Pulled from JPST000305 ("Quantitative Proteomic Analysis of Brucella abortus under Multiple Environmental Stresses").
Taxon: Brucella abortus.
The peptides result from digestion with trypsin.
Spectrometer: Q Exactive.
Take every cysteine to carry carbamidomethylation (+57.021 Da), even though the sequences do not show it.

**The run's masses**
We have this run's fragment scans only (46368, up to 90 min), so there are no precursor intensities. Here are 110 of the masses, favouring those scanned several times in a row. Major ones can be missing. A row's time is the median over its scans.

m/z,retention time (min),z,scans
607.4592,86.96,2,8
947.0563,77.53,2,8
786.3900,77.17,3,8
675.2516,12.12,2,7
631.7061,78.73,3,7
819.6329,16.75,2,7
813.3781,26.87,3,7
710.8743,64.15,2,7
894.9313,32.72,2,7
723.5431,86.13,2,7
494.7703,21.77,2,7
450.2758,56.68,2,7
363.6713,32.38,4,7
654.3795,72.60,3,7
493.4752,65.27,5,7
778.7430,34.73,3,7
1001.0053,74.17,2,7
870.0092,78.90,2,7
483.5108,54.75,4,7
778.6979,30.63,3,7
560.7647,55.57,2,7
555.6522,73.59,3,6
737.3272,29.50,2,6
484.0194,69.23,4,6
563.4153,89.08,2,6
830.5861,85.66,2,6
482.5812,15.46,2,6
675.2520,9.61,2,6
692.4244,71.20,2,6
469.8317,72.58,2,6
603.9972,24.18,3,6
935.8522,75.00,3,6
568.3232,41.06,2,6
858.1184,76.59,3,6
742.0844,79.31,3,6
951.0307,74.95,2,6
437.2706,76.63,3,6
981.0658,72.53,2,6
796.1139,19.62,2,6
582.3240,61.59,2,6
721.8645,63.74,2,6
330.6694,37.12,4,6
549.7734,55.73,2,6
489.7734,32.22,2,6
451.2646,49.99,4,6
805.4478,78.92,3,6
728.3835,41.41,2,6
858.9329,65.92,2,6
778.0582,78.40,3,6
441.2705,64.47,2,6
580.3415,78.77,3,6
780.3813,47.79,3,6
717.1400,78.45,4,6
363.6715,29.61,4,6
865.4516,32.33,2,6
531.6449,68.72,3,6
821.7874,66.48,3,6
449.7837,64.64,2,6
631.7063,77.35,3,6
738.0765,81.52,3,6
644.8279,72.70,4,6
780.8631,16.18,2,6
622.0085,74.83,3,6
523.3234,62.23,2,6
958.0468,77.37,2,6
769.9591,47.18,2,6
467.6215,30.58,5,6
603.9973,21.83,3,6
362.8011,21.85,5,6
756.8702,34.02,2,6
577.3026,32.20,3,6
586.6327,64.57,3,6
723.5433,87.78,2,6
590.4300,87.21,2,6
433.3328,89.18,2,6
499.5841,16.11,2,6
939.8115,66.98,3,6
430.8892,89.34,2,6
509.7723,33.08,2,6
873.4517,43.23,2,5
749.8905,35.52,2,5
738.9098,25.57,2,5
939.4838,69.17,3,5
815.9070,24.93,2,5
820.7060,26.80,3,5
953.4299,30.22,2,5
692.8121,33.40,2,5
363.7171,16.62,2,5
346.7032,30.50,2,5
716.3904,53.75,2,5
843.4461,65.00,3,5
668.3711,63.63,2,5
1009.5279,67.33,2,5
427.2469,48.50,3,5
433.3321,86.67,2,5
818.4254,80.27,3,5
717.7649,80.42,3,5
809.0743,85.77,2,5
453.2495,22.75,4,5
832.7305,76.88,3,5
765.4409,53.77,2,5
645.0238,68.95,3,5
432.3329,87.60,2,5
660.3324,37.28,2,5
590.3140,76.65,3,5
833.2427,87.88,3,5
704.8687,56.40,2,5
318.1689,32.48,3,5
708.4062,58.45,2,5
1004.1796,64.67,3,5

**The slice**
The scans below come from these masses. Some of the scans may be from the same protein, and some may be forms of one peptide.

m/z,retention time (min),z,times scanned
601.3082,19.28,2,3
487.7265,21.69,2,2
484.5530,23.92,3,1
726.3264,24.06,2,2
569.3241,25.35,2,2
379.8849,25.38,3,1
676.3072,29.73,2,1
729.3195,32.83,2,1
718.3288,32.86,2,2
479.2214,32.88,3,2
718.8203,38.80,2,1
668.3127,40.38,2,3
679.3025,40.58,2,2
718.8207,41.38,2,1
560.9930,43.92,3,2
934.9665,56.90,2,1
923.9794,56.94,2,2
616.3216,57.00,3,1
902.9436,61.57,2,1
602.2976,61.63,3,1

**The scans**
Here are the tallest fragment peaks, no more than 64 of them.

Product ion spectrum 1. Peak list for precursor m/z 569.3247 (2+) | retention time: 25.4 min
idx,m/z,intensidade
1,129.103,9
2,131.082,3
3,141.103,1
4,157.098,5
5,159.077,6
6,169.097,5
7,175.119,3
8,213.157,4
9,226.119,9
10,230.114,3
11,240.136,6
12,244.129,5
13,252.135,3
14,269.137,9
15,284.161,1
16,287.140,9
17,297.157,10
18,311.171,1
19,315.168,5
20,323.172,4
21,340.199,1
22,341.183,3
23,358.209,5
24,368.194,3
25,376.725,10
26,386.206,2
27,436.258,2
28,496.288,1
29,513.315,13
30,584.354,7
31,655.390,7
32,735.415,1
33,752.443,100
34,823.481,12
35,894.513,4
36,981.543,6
Potential peptides: {"GVSAAPAAPVAAR": "99%"}
Matched peaks: 752.443: y8+, 513.315: y5+, 823.481: y9+, 297.157: b4-H2O+, 376.725: y8++, 129.103: a2+, 226.119: b3-H2O+, 584.354: y6+, 655.390: y7+, 159.077: internal-SA, 981.543: y11+, 240.136: internal-AAP, 157.098: b2+, 169.097: internal-AP, 358.209: a5+, 244.129: b3+, 315.168: b4+, 894.513: y10+, 131.082: internal-SA-CO, 230.114: internal-SAA, 175.119: y1+, 368.194: b5-H2O+, 386.206: b5+, 436.258: internal-PAAPV, 496.288: y5-NH3+, 735.415: y8-NH3+, 141.103: internal-AP-CO, 311.171: internal-AAPA

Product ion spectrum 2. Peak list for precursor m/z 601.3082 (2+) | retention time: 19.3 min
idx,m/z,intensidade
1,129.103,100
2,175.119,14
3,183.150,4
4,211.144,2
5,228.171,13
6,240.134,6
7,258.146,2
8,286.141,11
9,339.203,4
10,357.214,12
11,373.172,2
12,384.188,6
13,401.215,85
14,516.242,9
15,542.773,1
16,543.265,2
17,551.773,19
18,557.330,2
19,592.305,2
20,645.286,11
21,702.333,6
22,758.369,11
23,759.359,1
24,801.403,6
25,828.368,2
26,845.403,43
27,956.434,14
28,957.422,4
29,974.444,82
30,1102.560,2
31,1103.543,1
Potential peptides: {"VKESLEDPER": "99%"}
Matched peaks: 401.215: y3+, 974.444: y8+, 845.403: y7+, 551.773: y9++, 956.434: y8-H2O+, 175.119: y1+, 228.171: b2+, 357.214: b3+, 645.286: y5+, 758.369: y6+, 516.242: y4+, 384.188: y3-NH3+, 240.134: internal-KE-H2O, 801.403: b7+, 957.422: y8-NH3+, 339.203: b3-H2O+, 211.144: b2-NH3+, 543.265: y9-NH3++, 258.146: internal-KE, 557.330: b5+, 592.305: prec-H2O++, 828.368: y7-NH3+, 542.773: y9-H2O++

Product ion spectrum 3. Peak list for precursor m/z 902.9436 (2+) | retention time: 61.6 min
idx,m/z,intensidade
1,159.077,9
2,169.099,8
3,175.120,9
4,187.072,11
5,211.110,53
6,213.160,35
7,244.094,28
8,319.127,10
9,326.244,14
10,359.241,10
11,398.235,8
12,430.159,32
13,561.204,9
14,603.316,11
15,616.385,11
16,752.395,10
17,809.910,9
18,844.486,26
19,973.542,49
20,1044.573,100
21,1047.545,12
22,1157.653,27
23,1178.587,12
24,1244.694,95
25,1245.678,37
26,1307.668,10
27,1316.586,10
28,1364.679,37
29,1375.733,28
Potential peptides: {"DADQMSIAEVEKELAR": "99%"}
Matched peaks: 1044.573: y9+, 1244.694: y11+, 973.542: y8+, 430.159: b4+, 244.094: internal-DQ, 1375.733: y12+, 1157.653: y10+, 844.486: y7+, 187.072: b2+, 616.385: y5+, 752.395: y13++, 359.241: y3+, 809.910: y14++, 561.204: b5+, 159.077: a2+, 175.120: y1+

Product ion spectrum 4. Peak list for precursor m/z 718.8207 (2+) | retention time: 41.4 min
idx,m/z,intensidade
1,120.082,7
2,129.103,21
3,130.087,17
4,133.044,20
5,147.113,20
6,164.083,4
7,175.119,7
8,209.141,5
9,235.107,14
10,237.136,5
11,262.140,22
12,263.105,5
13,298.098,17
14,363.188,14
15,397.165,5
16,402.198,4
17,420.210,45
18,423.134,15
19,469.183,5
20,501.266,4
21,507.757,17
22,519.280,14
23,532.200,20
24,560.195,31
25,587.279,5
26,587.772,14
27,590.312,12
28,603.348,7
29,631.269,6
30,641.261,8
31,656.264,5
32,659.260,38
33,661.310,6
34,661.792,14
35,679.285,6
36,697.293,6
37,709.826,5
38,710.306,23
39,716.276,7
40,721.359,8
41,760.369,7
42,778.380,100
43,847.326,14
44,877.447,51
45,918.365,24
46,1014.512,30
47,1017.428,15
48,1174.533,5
Potential peptides: {"N(+0.98)FCHVGMAVGTDK": "99%"}
Matched peaks: 778.380: y8+, 877.447: y9+, 420.210: y4+, 659.260: b5+, 560.195: b4+, 1014.512: y10+, 918.365: b8+, 710.306: prec-NH3++, 262.140: y2+, 129.103: y1-H2O+, 133.044: imm(C(cam)), 147.113: y1+, 532.200: a4+, 298.098: internal-CH, 130.087: y1-NH3+, 507.757: y10++, 423.134: b3+, 1017.428: b9+, 519.280: y5+, 363.188: y3+, 587.772: y11++, 847.326: b7+, 235.107: a2+, 590.312: y6+, 641.261: b5-H2O+, 721.359: y7+, 120.082: imm(F), 760.369: y8-H2O+, 716.276: b6+, 661.310: y12++, 631.269: a5+, 1174.533: y11+, 397.165: internal-CHV, 263.105: b2+, 237.136: internal-HV, 209.141: internal-HV-CO, 402.198: y4-H2O+, 501.266: y5-H2O+

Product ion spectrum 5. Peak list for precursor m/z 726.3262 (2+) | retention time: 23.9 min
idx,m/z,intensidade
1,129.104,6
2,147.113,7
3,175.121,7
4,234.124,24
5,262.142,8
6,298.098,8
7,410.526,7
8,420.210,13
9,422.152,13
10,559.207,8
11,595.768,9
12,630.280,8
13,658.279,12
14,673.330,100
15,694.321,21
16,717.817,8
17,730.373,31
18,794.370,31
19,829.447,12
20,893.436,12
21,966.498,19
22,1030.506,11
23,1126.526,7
Compared with scan 4, the neutral mass is about 15.01 Da heavier. Shared peaks include scan 4's y1+, y2+ and y4+.
Potential peptides: {"NFCHVGM(+15.99)AVGTDK": "99%"}
Matched peaks: 794.370: y8+, 730.373: y8-CH4SO+, 234.124: a2+, 966.498: y10-CH4SO+, 420.210: y4+, 422.152: b3+, 829.447: y9-CH4SO+, 893.436: y9+, 658.279: b5+, 1030.506: y10+, 595.768: b11++, 717.817: prec-NH3++, 559.207: b4+, 630.280: a5+, 262.142: y2+, 298.098: internal-CH, 147.113: y1+, 129.104: y1-H2O+

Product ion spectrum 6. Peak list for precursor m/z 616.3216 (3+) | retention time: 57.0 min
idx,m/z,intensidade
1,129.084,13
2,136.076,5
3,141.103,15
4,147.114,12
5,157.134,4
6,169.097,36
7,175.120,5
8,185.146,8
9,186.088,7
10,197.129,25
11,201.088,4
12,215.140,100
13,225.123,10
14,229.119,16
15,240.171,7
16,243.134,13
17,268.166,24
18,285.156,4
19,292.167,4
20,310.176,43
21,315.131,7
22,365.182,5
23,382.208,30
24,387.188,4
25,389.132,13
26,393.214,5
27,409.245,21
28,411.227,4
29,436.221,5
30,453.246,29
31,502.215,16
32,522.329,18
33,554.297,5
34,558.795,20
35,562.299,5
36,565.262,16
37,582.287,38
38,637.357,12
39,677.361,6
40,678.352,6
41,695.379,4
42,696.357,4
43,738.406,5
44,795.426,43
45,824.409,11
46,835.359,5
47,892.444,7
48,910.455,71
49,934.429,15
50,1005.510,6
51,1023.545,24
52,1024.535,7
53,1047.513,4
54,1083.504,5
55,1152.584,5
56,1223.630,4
Potential peptides: {"EIPAVNAEIDGTDIVYK": "99%"}
Matched peaks: 215.140: a2+, 910.455: y8+, 795.426: y7+, 310.176: y2+, 582.287: internal-PAVNAE, 169.097: internal-PA, 382.208: internal-PAVN, 453.246: internal-PAVNA, 1023.545: y9+, 268.166: internal-PAV, 409.245: y3+, 522.329: y4+, 229.119: internal-ID, 141.103: internal-PA-CO, 389.132: internal-DGTD, 243.134: b2+, 637.357: y5+, 147.114: y1+, 824.409: b8+, 225.123: b2-H2O+, 892.444: y8-H2O+, 186.088: internal-NA, 315.131: internal-NAE, 677.361: b7-H2O+, 678.352: b7-NH3+, 738.406: y6+, 393.214: b4-H2O+, 1152.584: y10+, 136.076: imm(Y), 285.156: internal-AVN, 1223.630: y11+, 695.379: b7+, 387.188: internal-IDGT, 411.227: b4+, 292.167: y2-H2O+, 201.088: internal-AE

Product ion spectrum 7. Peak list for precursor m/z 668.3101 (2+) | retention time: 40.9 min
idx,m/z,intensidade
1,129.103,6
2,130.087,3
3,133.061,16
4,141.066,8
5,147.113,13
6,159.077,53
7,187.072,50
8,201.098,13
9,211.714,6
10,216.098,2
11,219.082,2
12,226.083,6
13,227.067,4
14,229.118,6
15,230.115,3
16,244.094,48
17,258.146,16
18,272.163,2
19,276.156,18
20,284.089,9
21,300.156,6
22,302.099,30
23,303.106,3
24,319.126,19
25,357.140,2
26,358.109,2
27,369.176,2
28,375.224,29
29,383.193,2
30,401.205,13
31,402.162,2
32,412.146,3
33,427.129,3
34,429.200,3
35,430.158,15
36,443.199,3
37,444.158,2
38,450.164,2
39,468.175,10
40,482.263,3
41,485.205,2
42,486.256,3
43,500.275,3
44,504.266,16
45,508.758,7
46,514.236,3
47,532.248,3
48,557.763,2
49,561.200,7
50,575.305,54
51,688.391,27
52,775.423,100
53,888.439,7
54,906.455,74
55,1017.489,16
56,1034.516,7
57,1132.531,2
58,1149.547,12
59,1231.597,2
Against scan 3, this peptide measures about 469.27 Da lighter. Recurring here: scan 3's b2+, b4+ and b5+. Moved by the same mass: that scan's y5+ to 147.113 (y1+ here), y7+ to 375.224 (y3+ here), y8+ to 504.266 (y4+ here), y9+ to 575.305 (y5+ here), y10+ to 688.391 (y6+ here).
Potential peptides: {"DADQMSIAEVEK": "99%"}
Matched peaks: 775.423: y7+, 906.455: y8+, 575.305: y5+, 159.077: a2+, 187.072: b2+, 244.094: internal-DQ, 302.099: b3+, 375.224: y3+, 688.391: y6+, 276.156: y2+, 504.266: y4+, 258.146: y2-H2O+, 1017.489: y9-NH3+, 430.158: b4+, 401.205: internal-SIAE, 147.113: y1+, 1149.547: y10+, 284.089: b3-H2O+, 561.200: b5+, 1034.516: y9+, 508.758: y9-H2O++, 129.103: y1-H2O+, 229.118: internal-EV, 300.156: internal-AEV, 130.087: y1-NH3+, 486.256: y4-H2O+, 429.200: internal-AEVE, 412.146: b4-H2O+, 272.163: internal-SIA, 1132.531: y10-NH3+, 402.162: a4+, 216.098: internal-DQ-CO, 219.082: internal-MS

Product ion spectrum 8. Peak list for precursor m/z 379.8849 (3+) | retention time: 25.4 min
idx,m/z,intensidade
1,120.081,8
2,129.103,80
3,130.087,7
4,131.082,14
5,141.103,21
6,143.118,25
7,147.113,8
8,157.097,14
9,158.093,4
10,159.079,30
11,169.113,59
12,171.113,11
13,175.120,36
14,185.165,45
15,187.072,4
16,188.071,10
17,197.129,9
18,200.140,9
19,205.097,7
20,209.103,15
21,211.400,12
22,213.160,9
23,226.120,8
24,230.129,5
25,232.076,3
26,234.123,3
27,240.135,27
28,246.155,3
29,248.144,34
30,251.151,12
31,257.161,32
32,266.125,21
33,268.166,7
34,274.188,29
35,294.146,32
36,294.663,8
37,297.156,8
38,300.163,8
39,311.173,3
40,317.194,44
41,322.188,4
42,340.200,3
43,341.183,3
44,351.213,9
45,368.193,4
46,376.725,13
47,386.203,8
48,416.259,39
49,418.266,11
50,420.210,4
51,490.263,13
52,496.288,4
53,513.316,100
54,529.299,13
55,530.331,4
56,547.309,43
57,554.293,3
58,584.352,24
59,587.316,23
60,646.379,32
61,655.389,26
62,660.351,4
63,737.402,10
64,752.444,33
Same neutral mass as scan 1, in a different charge state and at about the same time. Shared peaks include scan 1's b2+, b5+, y1+, y5+, y6+, y7+, y8+ and y8++.
Potential peptides: {"GVSAAPAAPVAAR": "99%"}
Matched peaks: 513.316: y5+, 129.103: a2+, 317.194: y3+, 416.259: y4+, 175.120: y1+, 752.444: y8+, 257.161: y5++, 240.135: internal-AAP, 655.389: y7+, 143.118: internal-VA-CO, 584.352: y6+, 157.097: b2+, 376.725: y8++, 171.113: internal-VA, 197.129: internal-PV, 300.163: y3-NH3+, 297.156: b4-H2O+, 386.203: b5+, 226.120: b3-H2O+, 268.166: internal-APV, 368.193: b5-H2O+, 158.093: y1-NH3+, 496.288: y5-NH3+, 246.155: y2+, 311.173: internal-AAPA, 554.293: b7+

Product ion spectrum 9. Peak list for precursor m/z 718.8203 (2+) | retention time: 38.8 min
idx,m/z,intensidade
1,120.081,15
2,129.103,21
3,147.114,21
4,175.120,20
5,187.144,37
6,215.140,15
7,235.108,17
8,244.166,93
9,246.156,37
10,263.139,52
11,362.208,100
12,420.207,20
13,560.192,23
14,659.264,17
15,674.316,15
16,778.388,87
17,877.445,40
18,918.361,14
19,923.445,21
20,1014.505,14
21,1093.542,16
The same precursor as scan 4, but 3 min earlier. Shared peaks include that scan's b4+, b5+, b8+, y1+, y4+, y8+, y9+ and y10+.
Potential peptides: {"N(+0.98)FCHVGMAVGTDK": "95%"}
Matched peaks: 778.388: y8+, 877.445: y9+, 560.192: b4+, 129.103: y1-H2O+, 147.114: y1+, 420.207: y4+, 659.264: b5+, 235.108: a2+, 120.081: imm(F), 1014.505: y10+, 918.361: b8+

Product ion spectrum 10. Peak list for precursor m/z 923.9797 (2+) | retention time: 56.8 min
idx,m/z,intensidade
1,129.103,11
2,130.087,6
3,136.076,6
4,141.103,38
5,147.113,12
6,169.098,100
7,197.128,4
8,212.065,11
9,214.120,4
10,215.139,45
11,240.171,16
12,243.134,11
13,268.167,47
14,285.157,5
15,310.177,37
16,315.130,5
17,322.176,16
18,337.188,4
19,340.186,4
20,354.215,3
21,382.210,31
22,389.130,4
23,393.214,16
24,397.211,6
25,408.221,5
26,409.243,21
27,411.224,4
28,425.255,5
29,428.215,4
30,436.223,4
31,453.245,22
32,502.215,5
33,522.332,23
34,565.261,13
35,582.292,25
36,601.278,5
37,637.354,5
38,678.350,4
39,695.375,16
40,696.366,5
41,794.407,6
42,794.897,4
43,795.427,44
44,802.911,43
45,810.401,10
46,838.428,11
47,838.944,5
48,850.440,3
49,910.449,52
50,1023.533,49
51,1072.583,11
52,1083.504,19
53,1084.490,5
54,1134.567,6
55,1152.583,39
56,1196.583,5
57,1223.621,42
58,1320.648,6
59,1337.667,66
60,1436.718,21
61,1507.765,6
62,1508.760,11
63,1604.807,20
Same neutral mass as scan 6, at another charge and at about the same time. The peaks in common include scan 6's y3+, y4+, y5+, y7+, y8+, y9+, y10+ and y11+.
Potential peptides: {"EIPAVNAEIDGTDIVYK": "99%"}
Matched peaks: 169.098: internal-PA, 1337.667: y12+, 910.449: y8+, 1023.533: y9+, 268.167: internal-PAV, 215.139: a2+, 795.427: y7+, 802.911: y15++, 1223.621: y11+, 1152.583: y10+, 141.103: internal-PA-CO, 310.177: y2+, 382.210: internal-PAVN, 582.292: internal-PAVNAE, 522.332: y4+, 453.245: internal-PAVNA, 1436.718: y13+, 409.243: y3+, 1604.807: y15+, 695.375: b7+, 322.176: b3-H2O+, 393.214: b4-H2O+, 147.113: y1+, 243.134: b2+, 129.103: y1-H2O+, 1134.567: y10-H2O+, 1320.648: y12-NH3+, 794.407: y15-NH3++, 136.076: imm(Y), 130.087: y1-NH3+, 1507.765: y14+, 637.354: y5+, 315.130: internal-NAE, 285.157: internal-AVN, 428.215: internal-NAEI, 678.350: b7-NH3+, 214.120: internal-VN, 389.130: internal-DGTD, 411.224: b4+, 340.186: b3+, 850.440: y16-H2O++

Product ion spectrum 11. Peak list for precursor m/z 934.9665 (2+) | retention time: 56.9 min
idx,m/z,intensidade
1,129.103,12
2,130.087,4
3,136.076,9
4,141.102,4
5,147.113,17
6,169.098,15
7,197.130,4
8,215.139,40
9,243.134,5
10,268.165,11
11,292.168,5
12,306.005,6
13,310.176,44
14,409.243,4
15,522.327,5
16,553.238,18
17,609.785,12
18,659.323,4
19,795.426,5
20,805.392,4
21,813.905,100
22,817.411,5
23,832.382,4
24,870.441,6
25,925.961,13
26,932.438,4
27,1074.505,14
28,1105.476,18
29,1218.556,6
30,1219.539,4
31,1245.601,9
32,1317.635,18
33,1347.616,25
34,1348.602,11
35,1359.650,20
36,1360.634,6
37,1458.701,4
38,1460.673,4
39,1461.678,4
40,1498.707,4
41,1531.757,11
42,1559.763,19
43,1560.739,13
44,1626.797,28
Against scan 10, this peptide measures about 21.97 Da heavier. Recurring here: that scan's b2+, y1+, y2+, y3+, y4+ and y7+. Moved by the same mass: scan 10's y8+ to 932.438, y11+ to 1245.601, y12+ to 1359.650, y13+ to 1458.701, y15+ to 1626.797.
Potential peptides: {"EIPAVNAEIDGTDIVYK, carrying a sodium ion in place of a proton (+21.982 Da) at an undetermined site": "90%"}
Matched peaks: 813.905: y15++, 310.176: y2+, 215.139: a2+, 1626.797: y15+, 1347.616: b13+, 1359.650: y12+, 1559.763: b15+, 147.113: y1+, 169.098: internal-PA, 1074.505: b10+, 925.961: prec-H2O++, 129.103: y1-H2O+, 1531.757: a15+, 268.165: internal-PAV, 136.076: imm(Y), 1245.601: y11+, 870.441: y16++, 522.327: y4+, 243.134: b2+, 795.426: y7+, 292.168: y2-H2O+, 932.438: y8+, 1458.701: y13+, 1461.678: b14+ isotope, 130.087: y1-NH3+, 409.243: y3+, 1460.673: b14+, 805.392: y15-NH3++, 141.102: internal-PA-CO

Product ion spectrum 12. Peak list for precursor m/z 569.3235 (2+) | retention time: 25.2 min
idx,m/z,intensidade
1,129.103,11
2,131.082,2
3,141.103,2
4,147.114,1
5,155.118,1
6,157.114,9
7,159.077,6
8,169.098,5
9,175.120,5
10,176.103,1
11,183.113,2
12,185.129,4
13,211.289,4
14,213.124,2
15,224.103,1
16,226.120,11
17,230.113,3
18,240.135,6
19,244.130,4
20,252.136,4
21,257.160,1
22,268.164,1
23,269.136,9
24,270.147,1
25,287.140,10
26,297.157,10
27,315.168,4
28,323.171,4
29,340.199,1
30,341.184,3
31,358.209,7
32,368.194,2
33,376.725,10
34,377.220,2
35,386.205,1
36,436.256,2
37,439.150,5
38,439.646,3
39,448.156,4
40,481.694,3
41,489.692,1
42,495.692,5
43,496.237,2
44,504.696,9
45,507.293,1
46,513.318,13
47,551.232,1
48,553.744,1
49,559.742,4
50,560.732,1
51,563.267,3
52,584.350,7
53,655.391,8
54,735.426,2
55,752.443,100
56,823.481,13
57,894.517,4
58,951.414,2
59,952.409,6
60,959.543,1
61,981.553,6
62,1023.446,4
The same neutral mass as scan 8, in a different charge state and at about the same time. The peaks in common include that scan's b5+, y1+, y5+, y6+, y7+, y8+ and y8++.
Potential peptides: {"GVSAAPAAPVAAR": "99%"}
Matched peaks: 752.443: y8+, 513.318: y5+, 823.481: y9+, 226.120: b3-H2O+, 129.103: a2+, 376.725: y8++, 297.157: b4-H2O+, 655.391: y7+, 358.209: a5+, 584.350: y6+, 159.077: internal-SA, 240.135: internal-AAP, 981.553: y11+, 175.120: y1+, 169.098: internal-AP, 244.130: b3+, 894.517: y10+, 315.168: b4+, 230.113: internal-SAA, 368.194: b5-H2O+, 436.256: internal-PAAPV, 141.103: internal-AP-CO, 131.082: internal-SA-CO, 386.205: b5+, 507.293: internal-PAAPVA, 268.164: internal-APV

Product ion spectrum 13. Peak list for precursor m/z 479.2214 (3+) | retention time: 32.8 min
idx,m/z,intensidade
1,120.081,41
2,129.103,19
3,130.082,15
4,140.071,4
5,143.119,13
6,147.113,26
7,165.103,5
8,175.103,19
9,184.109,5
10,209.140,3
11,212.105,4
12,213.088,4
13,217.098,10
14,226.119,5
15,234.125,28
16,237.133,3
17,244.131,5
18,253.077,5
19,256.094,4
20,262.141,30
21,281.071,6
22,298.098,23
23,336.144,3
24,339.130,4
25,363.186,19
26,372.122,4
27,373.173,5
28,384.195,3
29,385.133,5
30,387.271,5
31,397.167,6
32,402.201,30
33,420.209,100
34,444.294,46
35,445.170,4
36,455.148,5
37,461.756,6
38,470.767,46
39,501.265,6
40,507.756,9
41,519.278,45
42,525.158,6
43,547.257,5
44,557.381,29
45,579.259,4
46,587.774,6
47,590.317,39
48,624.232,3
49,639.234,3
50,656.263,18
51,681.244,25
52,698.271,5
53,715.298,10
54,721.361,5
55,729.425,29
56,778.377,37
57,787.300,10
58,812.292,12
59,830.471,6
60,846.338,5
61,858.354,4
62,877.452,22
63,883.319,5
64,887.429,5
Against scan 9, this peptide measures about 0.98 Da lighter. The peaks in common include that scan's y1+, y4+, y8+ and y9+.
Potential peptides: {"NFCHVGMAVGTDK": "99%"}
Matched peaks: 420.209: y4+, 519.278: y5+, 120.081: imm(F), 590.317: y6+, 778.377: y8+, 262.141: y2+, 402.201: y4-H2O+, 234.125: a2+, 147.113: y1+, 298.098: internal-CH, 877.452: y9+, 363.186: y3+, 129.103: y1-H2O+, 715.298: b6+, 507.756: y10++, 397.167: internal-CHV, 501.265: y5-H2O+, 587.774: y11++, 846.338: b7+, 373.173: internal-VGTD, 698.271: b6-NH3+, 721.361: y7+, 244.131: y2-H2O+, 445.170: internal-FCH, 579.259: y11-NH3++, 209.140: internal-HV-CO, 237.133: internal-HV
Apparently also in the isolation window: QTGDIGLVR, charge 2, m/z 479.77; its peaks: 387.271: y3+, 444.294: y4+, 557.381: y5+, 729.425: y7+, 830.471: y8+

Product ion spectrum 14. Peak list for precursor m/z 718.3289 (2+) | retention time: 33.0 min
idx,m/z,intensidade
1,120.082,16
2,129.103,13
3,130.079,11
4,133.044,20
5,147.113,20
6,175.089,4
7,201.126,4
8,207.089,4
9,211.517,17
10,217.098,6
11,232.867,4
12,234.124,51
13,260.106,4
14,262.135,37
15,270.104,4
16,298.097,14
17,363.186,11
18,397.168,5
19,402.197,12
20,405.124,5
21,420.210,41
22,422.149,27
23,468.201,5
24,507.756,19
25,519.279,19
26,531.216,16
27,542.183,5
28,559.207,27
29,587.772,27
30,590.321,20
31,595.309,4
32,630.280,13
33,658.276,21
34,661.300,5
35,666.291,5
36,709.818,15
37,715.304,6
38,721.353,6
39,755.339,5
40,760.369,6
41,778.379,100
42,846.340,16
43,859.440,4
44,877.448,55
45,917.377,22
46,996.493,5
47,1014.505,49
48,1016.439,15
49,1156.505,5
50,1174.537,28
Same neutral mass as scan 13, at another charge and at about the same time. Recurring here: that scan's y4+, y5+, y6+, y7+, y8+, y9+, y10++ and y11++.
Potential peptides: {"NFCHVGMAVGTDK": "99%"}
Matched peaks: 778.379: y8+, 877.448: y9+, 234.124: a2+, 1014.505: y10+, 420.210: y4+, 1174.537: y11+, 587.772: y11++, 559.207: b4+, 422.149: b3+, 917.377: b8+, 658.276: b5+, 590.321: y6+, 147.113: y1+, 133.044: imm(C(cam)), 507.756: y10++, 519.279: y5+, 846.340: b7+, 120.082: imm(F), 531.216: a4+, 1016.439: b9+, 709.818: prec-NH3++, 298.097: internal-CH, 129.103: y1-H2O+, 630.280: a5+, 402.197: y4-H2O+, 363.186: y3+, 760.369: y8-H2O+, 715.304: b6+, 721.353: y7+, 397.168: internal-CHV, 542.183: b4-NH3+, 996.493: y10-H2O+, 405.124: b3-NH3+, 661.300: y12++, 1156.505: b11-H2O+, 270.104: internal-CH-CO, 859.440: y9-H2O+, 260.106: internal-GMA

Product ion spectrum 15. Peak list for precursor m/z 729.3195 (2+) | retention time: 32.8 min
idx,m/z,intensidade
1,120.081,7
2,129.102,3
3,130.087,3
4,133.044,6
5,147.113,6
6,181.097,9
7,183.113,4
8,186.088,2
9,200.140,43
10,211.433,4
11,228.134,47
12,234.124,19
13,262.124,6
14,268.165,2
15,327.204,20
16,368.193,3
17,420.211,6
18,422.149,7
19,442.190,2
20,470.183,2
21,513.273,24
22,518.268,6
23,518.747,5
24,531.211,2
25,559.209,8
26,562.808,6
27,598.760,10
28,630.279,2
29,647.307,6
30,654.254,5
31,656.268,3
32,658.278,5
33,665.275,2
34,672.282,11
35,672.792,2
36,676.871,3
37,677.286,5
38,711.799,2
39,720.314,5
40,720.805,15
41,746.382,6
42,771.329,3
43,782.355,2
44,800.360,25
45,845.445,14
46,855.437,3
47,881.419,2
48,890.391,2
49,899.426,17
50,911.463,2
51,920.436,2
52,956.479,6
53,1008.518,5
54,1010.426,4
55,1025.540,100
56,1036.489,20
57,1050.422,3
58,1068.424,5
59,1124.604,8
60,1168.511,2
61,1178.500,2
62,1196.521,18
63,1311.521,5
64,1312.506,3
Compared with scan 14, the neutral mass is about 21.98 Da heavier. Recurring here: scan 14's b3+, b4+, b5+ and y1+. Shifted by that mass, divided by the ion's charge: scan 14's y4+ to 442.190, y8+ to 800.360, y9+ to 899.426, y10+ to 1036.489, y10++ to 518.747.
Potential peptides: {"NFCHVGMAVGTDK with a sodium ion in place of a proton (+21.982 Da); the site is not settled": "90%"}
Matched peaks: 228.134: internal-AVG, 800.360: y8+, 1036.489: y10+, 234.124: a2+, 1196.521: y11+, 899.426: y9+, 720.805: prec-NH3++, 598.760: y11++, 559.209: b4+, 120.081: imm(F), 422.149: b3+, 133.044: imm(C(cam)), 147.113: y1+, 720.314: prec-H2O++, 1311.521: b12+, 518.747: y10++, 658.278: b5+, 130.087: y1-NH3+, 656.268: b12++, 129.102: y1-H2O+, 531.211: a4+, 1178.500: y11-H2O+, 782.355: y8-H2O+, 881.419: y9-H2O+, 442.190: y4+, 630.279: a5+

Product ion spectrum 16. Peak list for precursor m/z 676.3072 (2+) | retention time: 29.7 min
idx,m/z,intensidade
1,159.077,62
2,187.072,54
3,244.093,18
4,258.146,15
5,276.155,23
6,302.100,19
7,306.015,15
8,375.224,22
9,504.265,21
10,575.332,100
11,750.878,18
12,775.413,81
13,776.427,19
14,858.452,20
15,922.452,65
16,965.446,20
Relative to scan 7, this peptide measures about 15.99 Da heavier. The peaks in common include scan 7's b2+, b3+, y2+, y3+, y4+ and y7+. Shifted by that mass: scan 7's y8+ to 922.452.
Potential peptides: {"DADQM(+15.99)SIAEVEK": "99%"}
Matched peaks: 775.413: y7+, 922.452: y8+, 159.077: a2+, 187.072: b2+, 276.155: y2+, 375.224: y3+, 504.265: y4+, 858.452: y8-CH4SO+, 302.100: b3+, 244.093: internal-DQ, 258.146: y2-H2O+

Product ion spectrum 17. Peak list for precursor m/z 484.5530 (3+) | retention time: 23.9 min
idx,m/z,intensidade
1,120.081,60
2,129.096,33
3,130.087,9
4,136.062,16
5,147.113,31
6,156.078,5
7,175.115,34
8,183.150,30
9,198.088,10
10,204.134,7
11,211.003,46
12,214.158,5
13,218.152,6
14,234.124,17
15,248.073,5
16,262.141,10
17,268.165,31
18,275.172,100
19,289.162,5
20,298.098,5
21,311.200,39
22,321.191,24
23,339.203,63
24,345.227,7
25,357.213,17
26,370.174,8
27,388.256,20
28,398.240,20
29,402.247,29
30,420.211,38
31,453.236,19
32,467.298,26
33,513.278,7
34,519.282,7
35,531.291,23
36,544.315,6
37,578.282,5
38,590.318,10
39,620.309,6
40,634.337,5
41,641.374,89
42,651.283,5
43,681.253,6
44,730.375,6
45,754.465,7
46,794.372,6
Same neutral mass as scan 5, at another charge and at about the same time. Recurring here: scan 5's y1+, y2+, y4+ and y8+.
Potential peptides: {"NFCHVGM(+15.99)AVGTDK": "99%"}
Matched peaks: 120.081: imm(F), 420.211: y4+, 147.113: y1+, 234.124: a2+, 262.141: y2+, 590.318: y6+, 130.087: y1-NH3+, 519.282: y5+, 730.375: y8-CH4SO+, 794.372: y8+

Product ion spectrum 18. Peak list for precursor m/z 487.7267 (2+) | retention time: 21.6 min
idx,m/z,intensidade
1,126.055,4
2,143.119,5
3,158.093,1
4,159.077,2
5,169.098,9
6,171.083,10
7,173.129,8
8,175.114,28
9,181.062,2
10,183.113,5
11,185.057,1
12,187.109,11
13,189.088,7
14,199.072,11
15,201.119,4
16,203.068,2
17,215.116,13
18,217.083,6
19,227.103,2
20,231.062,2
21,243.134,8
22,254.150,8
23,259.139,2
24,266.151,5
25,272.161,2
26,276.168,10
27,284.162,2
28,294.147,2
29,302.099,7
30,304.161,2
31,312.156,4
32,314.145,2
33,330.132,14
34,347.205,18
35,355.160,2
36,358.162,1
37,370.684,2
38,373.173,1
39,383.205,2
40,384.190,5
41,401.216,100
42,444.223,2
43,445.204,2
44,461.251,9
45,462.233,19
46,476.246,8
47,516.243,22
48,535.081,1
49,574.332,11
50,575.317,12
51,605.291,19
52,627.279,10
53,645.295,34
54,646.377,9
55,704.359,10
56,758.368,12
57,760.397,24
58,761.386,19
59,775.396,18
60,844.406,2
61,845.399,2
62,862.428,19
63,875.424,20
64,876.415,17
Against scan 2, the neutral mass is about 227.16 Da lighter. Shared peaks include that scan's y3+, y4+, y5+, y6+ and y7+.
Potential peptides: {"ESLEDPER": "99%"}
Matched peaks: 401.216: y3+, 645.295: y5+, 516.243: y4+, 758.368: y6+, 199.072: b2-H2O+, 627.279: y5-H2O+, 189.088: a2+, 217.083: b2+, 384.190: y3-NH3+, 312.156: b3-H2O+, 845.399: y7+, 304.161: y2+, 383.205: y3-H2O+, 314.145: y5-H2O++, 370.684: y6-H2O++, 158.093: y1-NH3+, 358.162: internal-LED
Apparently also in the isolation window: VDDALNATR, charge 2, m/z 487.75; its peaks: 276.168: y2+, 330.132: b3+, 347.205: y3+, 461.251: y4+, 574.332: y5+, 760.397: y7+, 875.424: y8+

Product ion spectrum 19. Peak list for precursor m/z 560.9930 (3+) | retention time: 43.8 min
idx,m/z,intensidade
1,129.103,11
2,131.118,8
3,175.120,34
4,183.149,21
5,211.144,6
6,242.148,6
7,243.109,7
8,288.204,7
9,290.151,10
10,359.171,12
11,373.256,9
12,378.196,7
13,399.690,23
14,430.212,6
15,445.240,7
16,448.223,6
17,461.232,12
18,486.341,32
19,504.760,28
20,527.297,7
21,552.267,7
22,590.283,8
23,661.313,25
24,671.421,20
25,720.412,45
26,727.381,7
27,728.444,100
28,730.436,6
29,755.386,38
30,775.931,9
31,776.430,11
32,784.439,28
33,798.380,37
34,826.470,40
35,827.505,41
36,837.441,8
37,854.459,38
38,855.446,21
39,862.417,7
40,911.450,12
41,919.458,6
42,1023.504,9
Potential peptides: {"IQERPMVVGGQIVVR": "99%"}
Matched peaks: 728.444: y7+, 720.412: y13++, 827.505: y8+, 854.459: b7+, 755.386: b6+, 175.120: y1+, 486.341: y4+, 784.439: y14++, 671.421: y6+, 776.430: y14-NH3++ isotope, 373.256: y3+, 775.931: y14-NH3++, 837.441: b7-NH3+, 378.196: b6++, 527.297: b4+, 243.109: internal-GGQ, 242.148: b2+

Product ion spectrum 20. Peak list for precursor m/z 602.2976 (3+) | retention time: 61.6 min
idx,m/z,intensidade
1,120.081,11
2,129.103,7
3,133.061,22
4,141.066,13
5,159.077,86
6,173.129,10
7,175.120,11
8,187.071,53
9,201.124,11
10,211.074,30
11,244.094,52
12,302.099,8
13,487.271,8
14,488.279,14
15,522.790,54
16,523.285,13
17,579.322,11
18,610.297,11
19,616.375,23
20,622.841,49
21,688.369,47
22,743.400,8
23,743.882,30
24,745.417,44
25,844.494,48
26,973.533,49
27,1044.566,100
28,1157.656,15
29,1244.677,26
The same neutral mass as scan 3, in a different charge state and at about the same time. Shared peaks include that scan's b2+, y1+, y5+, y7+, y8+, y9+, y10+ and y11+.
Potential peptides: {"DADQMSIAEVEKELAR": "99%"}
Matched peaks: 1044.566: y9+, 159.077: a2+, 522.790: y9++, 187.071: b2+, 244.094: internal-DQ, 622.841: y11++, 973.533: y8+, 844.494: y7+, 688.369: y12++, 745.417: y6+, 743.882: y13-NH3++, 1244.677: y11+, 616.375: y5+, 1157.656: y10+, 488.279: y4+, 579.322: y10++, 175.120: y1+, 201.124: internal-SI, 173.129: internal-SI-CO, 487.271: y8++, 743.400: y13-H2O++, 302.099: b3+

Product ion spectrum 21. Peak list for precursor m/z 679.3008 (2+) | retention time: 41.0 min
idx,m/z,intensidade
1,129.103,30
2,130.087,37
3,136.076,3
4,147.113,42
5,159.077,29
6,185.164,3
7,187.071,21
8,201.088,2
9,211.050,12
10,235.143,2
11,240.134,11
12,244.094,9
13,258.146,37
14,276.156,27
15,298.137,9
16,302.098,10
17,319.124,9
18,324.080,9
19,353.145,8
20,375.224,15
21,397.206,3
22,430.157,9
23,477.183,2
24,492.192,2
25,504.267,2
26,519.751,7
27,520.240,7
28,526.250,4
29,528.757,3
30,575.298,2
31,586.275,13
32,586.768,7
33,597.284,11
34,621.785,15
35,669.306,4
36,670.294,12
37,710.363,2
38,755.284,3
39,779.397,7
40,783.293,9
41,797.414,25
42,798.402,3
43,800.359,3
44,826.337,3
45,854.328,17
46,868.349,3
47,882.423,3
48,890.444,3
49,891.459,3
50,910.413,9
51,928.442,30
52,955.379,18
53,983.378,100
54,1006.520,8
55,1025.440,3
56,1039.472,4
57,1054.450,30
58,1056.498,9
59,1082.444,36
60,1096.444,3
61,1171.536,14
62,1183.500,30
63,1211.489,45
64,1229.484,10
Potential peptides: not identified

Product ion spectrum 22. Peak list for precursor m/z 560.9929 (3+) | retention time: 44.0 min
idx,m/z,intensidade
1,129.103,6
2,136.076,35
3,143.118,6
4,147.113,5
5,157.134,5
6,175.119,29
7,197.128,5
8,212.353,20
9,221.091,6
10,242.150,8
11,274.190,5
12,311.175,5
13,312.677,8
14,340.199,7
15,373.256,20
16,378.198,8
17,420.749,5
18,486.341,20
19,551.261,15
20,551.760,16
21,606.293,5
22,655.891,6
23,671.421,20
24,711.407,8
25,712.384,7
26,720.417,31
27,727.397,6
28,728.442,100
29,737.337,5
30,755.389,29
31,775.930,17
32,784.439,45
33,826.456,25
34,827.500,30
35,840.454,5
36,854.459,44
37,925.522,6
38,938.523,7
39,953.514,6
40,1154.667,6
Same precursor as scan 19 and at about the same time. Recurring here: that scan's y1+, y3+, y4+, y6+, y7+, y8+, y13++ and y14++.
Potential peptides: {"IQERPMVVGGQIVVR": "99%"}
Matched peaks: 728.442: y7+, 784.439: y14++, 854.459: b7+, 720.417: y13++, 827.500: y8+, 175.119: y1+, 755.389: b6+, 826.456: a7+, 486.341: y4+, 671.421: y6+, 373.256: y3+, 775.930: y14-NH3++, 378.198: b6++, 312.677: b5++, 711.407: y7-NH3+, 242.150: b2+, 953.514: b8+, 1154.667: y11+, 727.397: a6+, 655.891: y12++, 274.190: y2+

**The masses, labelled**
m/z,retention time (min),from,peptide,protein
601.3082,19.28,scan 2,VKESLEDPER,sucB
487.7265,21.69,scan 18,ESLEDPER,sucB
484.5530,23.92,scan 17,NFCHVGM(+15.99)AVGTDK,sucB
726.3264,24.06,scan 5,NFCHVGM(+15.99)AVGTDK,sucB
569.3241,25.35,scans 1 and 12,GVSAAPAAPVAAR,sucB
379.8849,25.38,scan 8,GVSAAPAAPVAAR,sucB
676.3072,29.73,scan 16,DADQM(+15.99)SIAEVEK,sucB
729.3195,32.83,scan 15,NFCHVGMAVGTDK with a sodium ion in place of a proton (+21.982 Da) (unlocalised),sucB
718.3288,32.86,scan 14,NFCHVGMAVGTDK,sucB
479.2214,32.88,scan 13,NFCHVGMAVGTDK,sucB
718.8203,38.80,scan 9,N(+0.98)FCHVGMAVGTDK,sucB
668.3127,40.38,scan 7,DADQMSIAEVEK,sucB
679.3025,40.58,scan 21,not assigned,-
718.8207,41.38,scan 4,N(+0.98)FCHVGMAVGTDK,sucB
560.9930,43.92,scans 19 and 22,IQERPMVVGGQIVVR,sucB
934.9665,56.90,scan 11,"EIPAVNAEIDGTDIVYK plus a sodium ion in place of a proton (+21.982 Da), site not determined",sucB
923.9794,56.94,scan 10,EIPAVNAEIDGTDIVYK,sucB
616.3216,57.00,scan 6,EIPAVNAEIDGTDIVYK,sucB
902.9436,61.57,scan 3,DADQMSIAEVEKELAR,sucB
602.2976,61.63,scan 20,DADQMSIAEVEKELAR,sucB

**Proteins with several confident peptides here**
- Scans 1, 2, 3, 4, 5, 6, 7, 8, 9, 10, 11, 12, 13, 14, 15, 16, 17, 18, 19, 20 and 22: 8 peptides of Dihydrolipoyllysine-residue succinyltransferase component of 2-oxoglutarate dehydrogenase complex (sucB, Q57AX6). These scans cover residues 156-168, 251-280, 289-304, 354-368 and 394-403 of its 408 residues.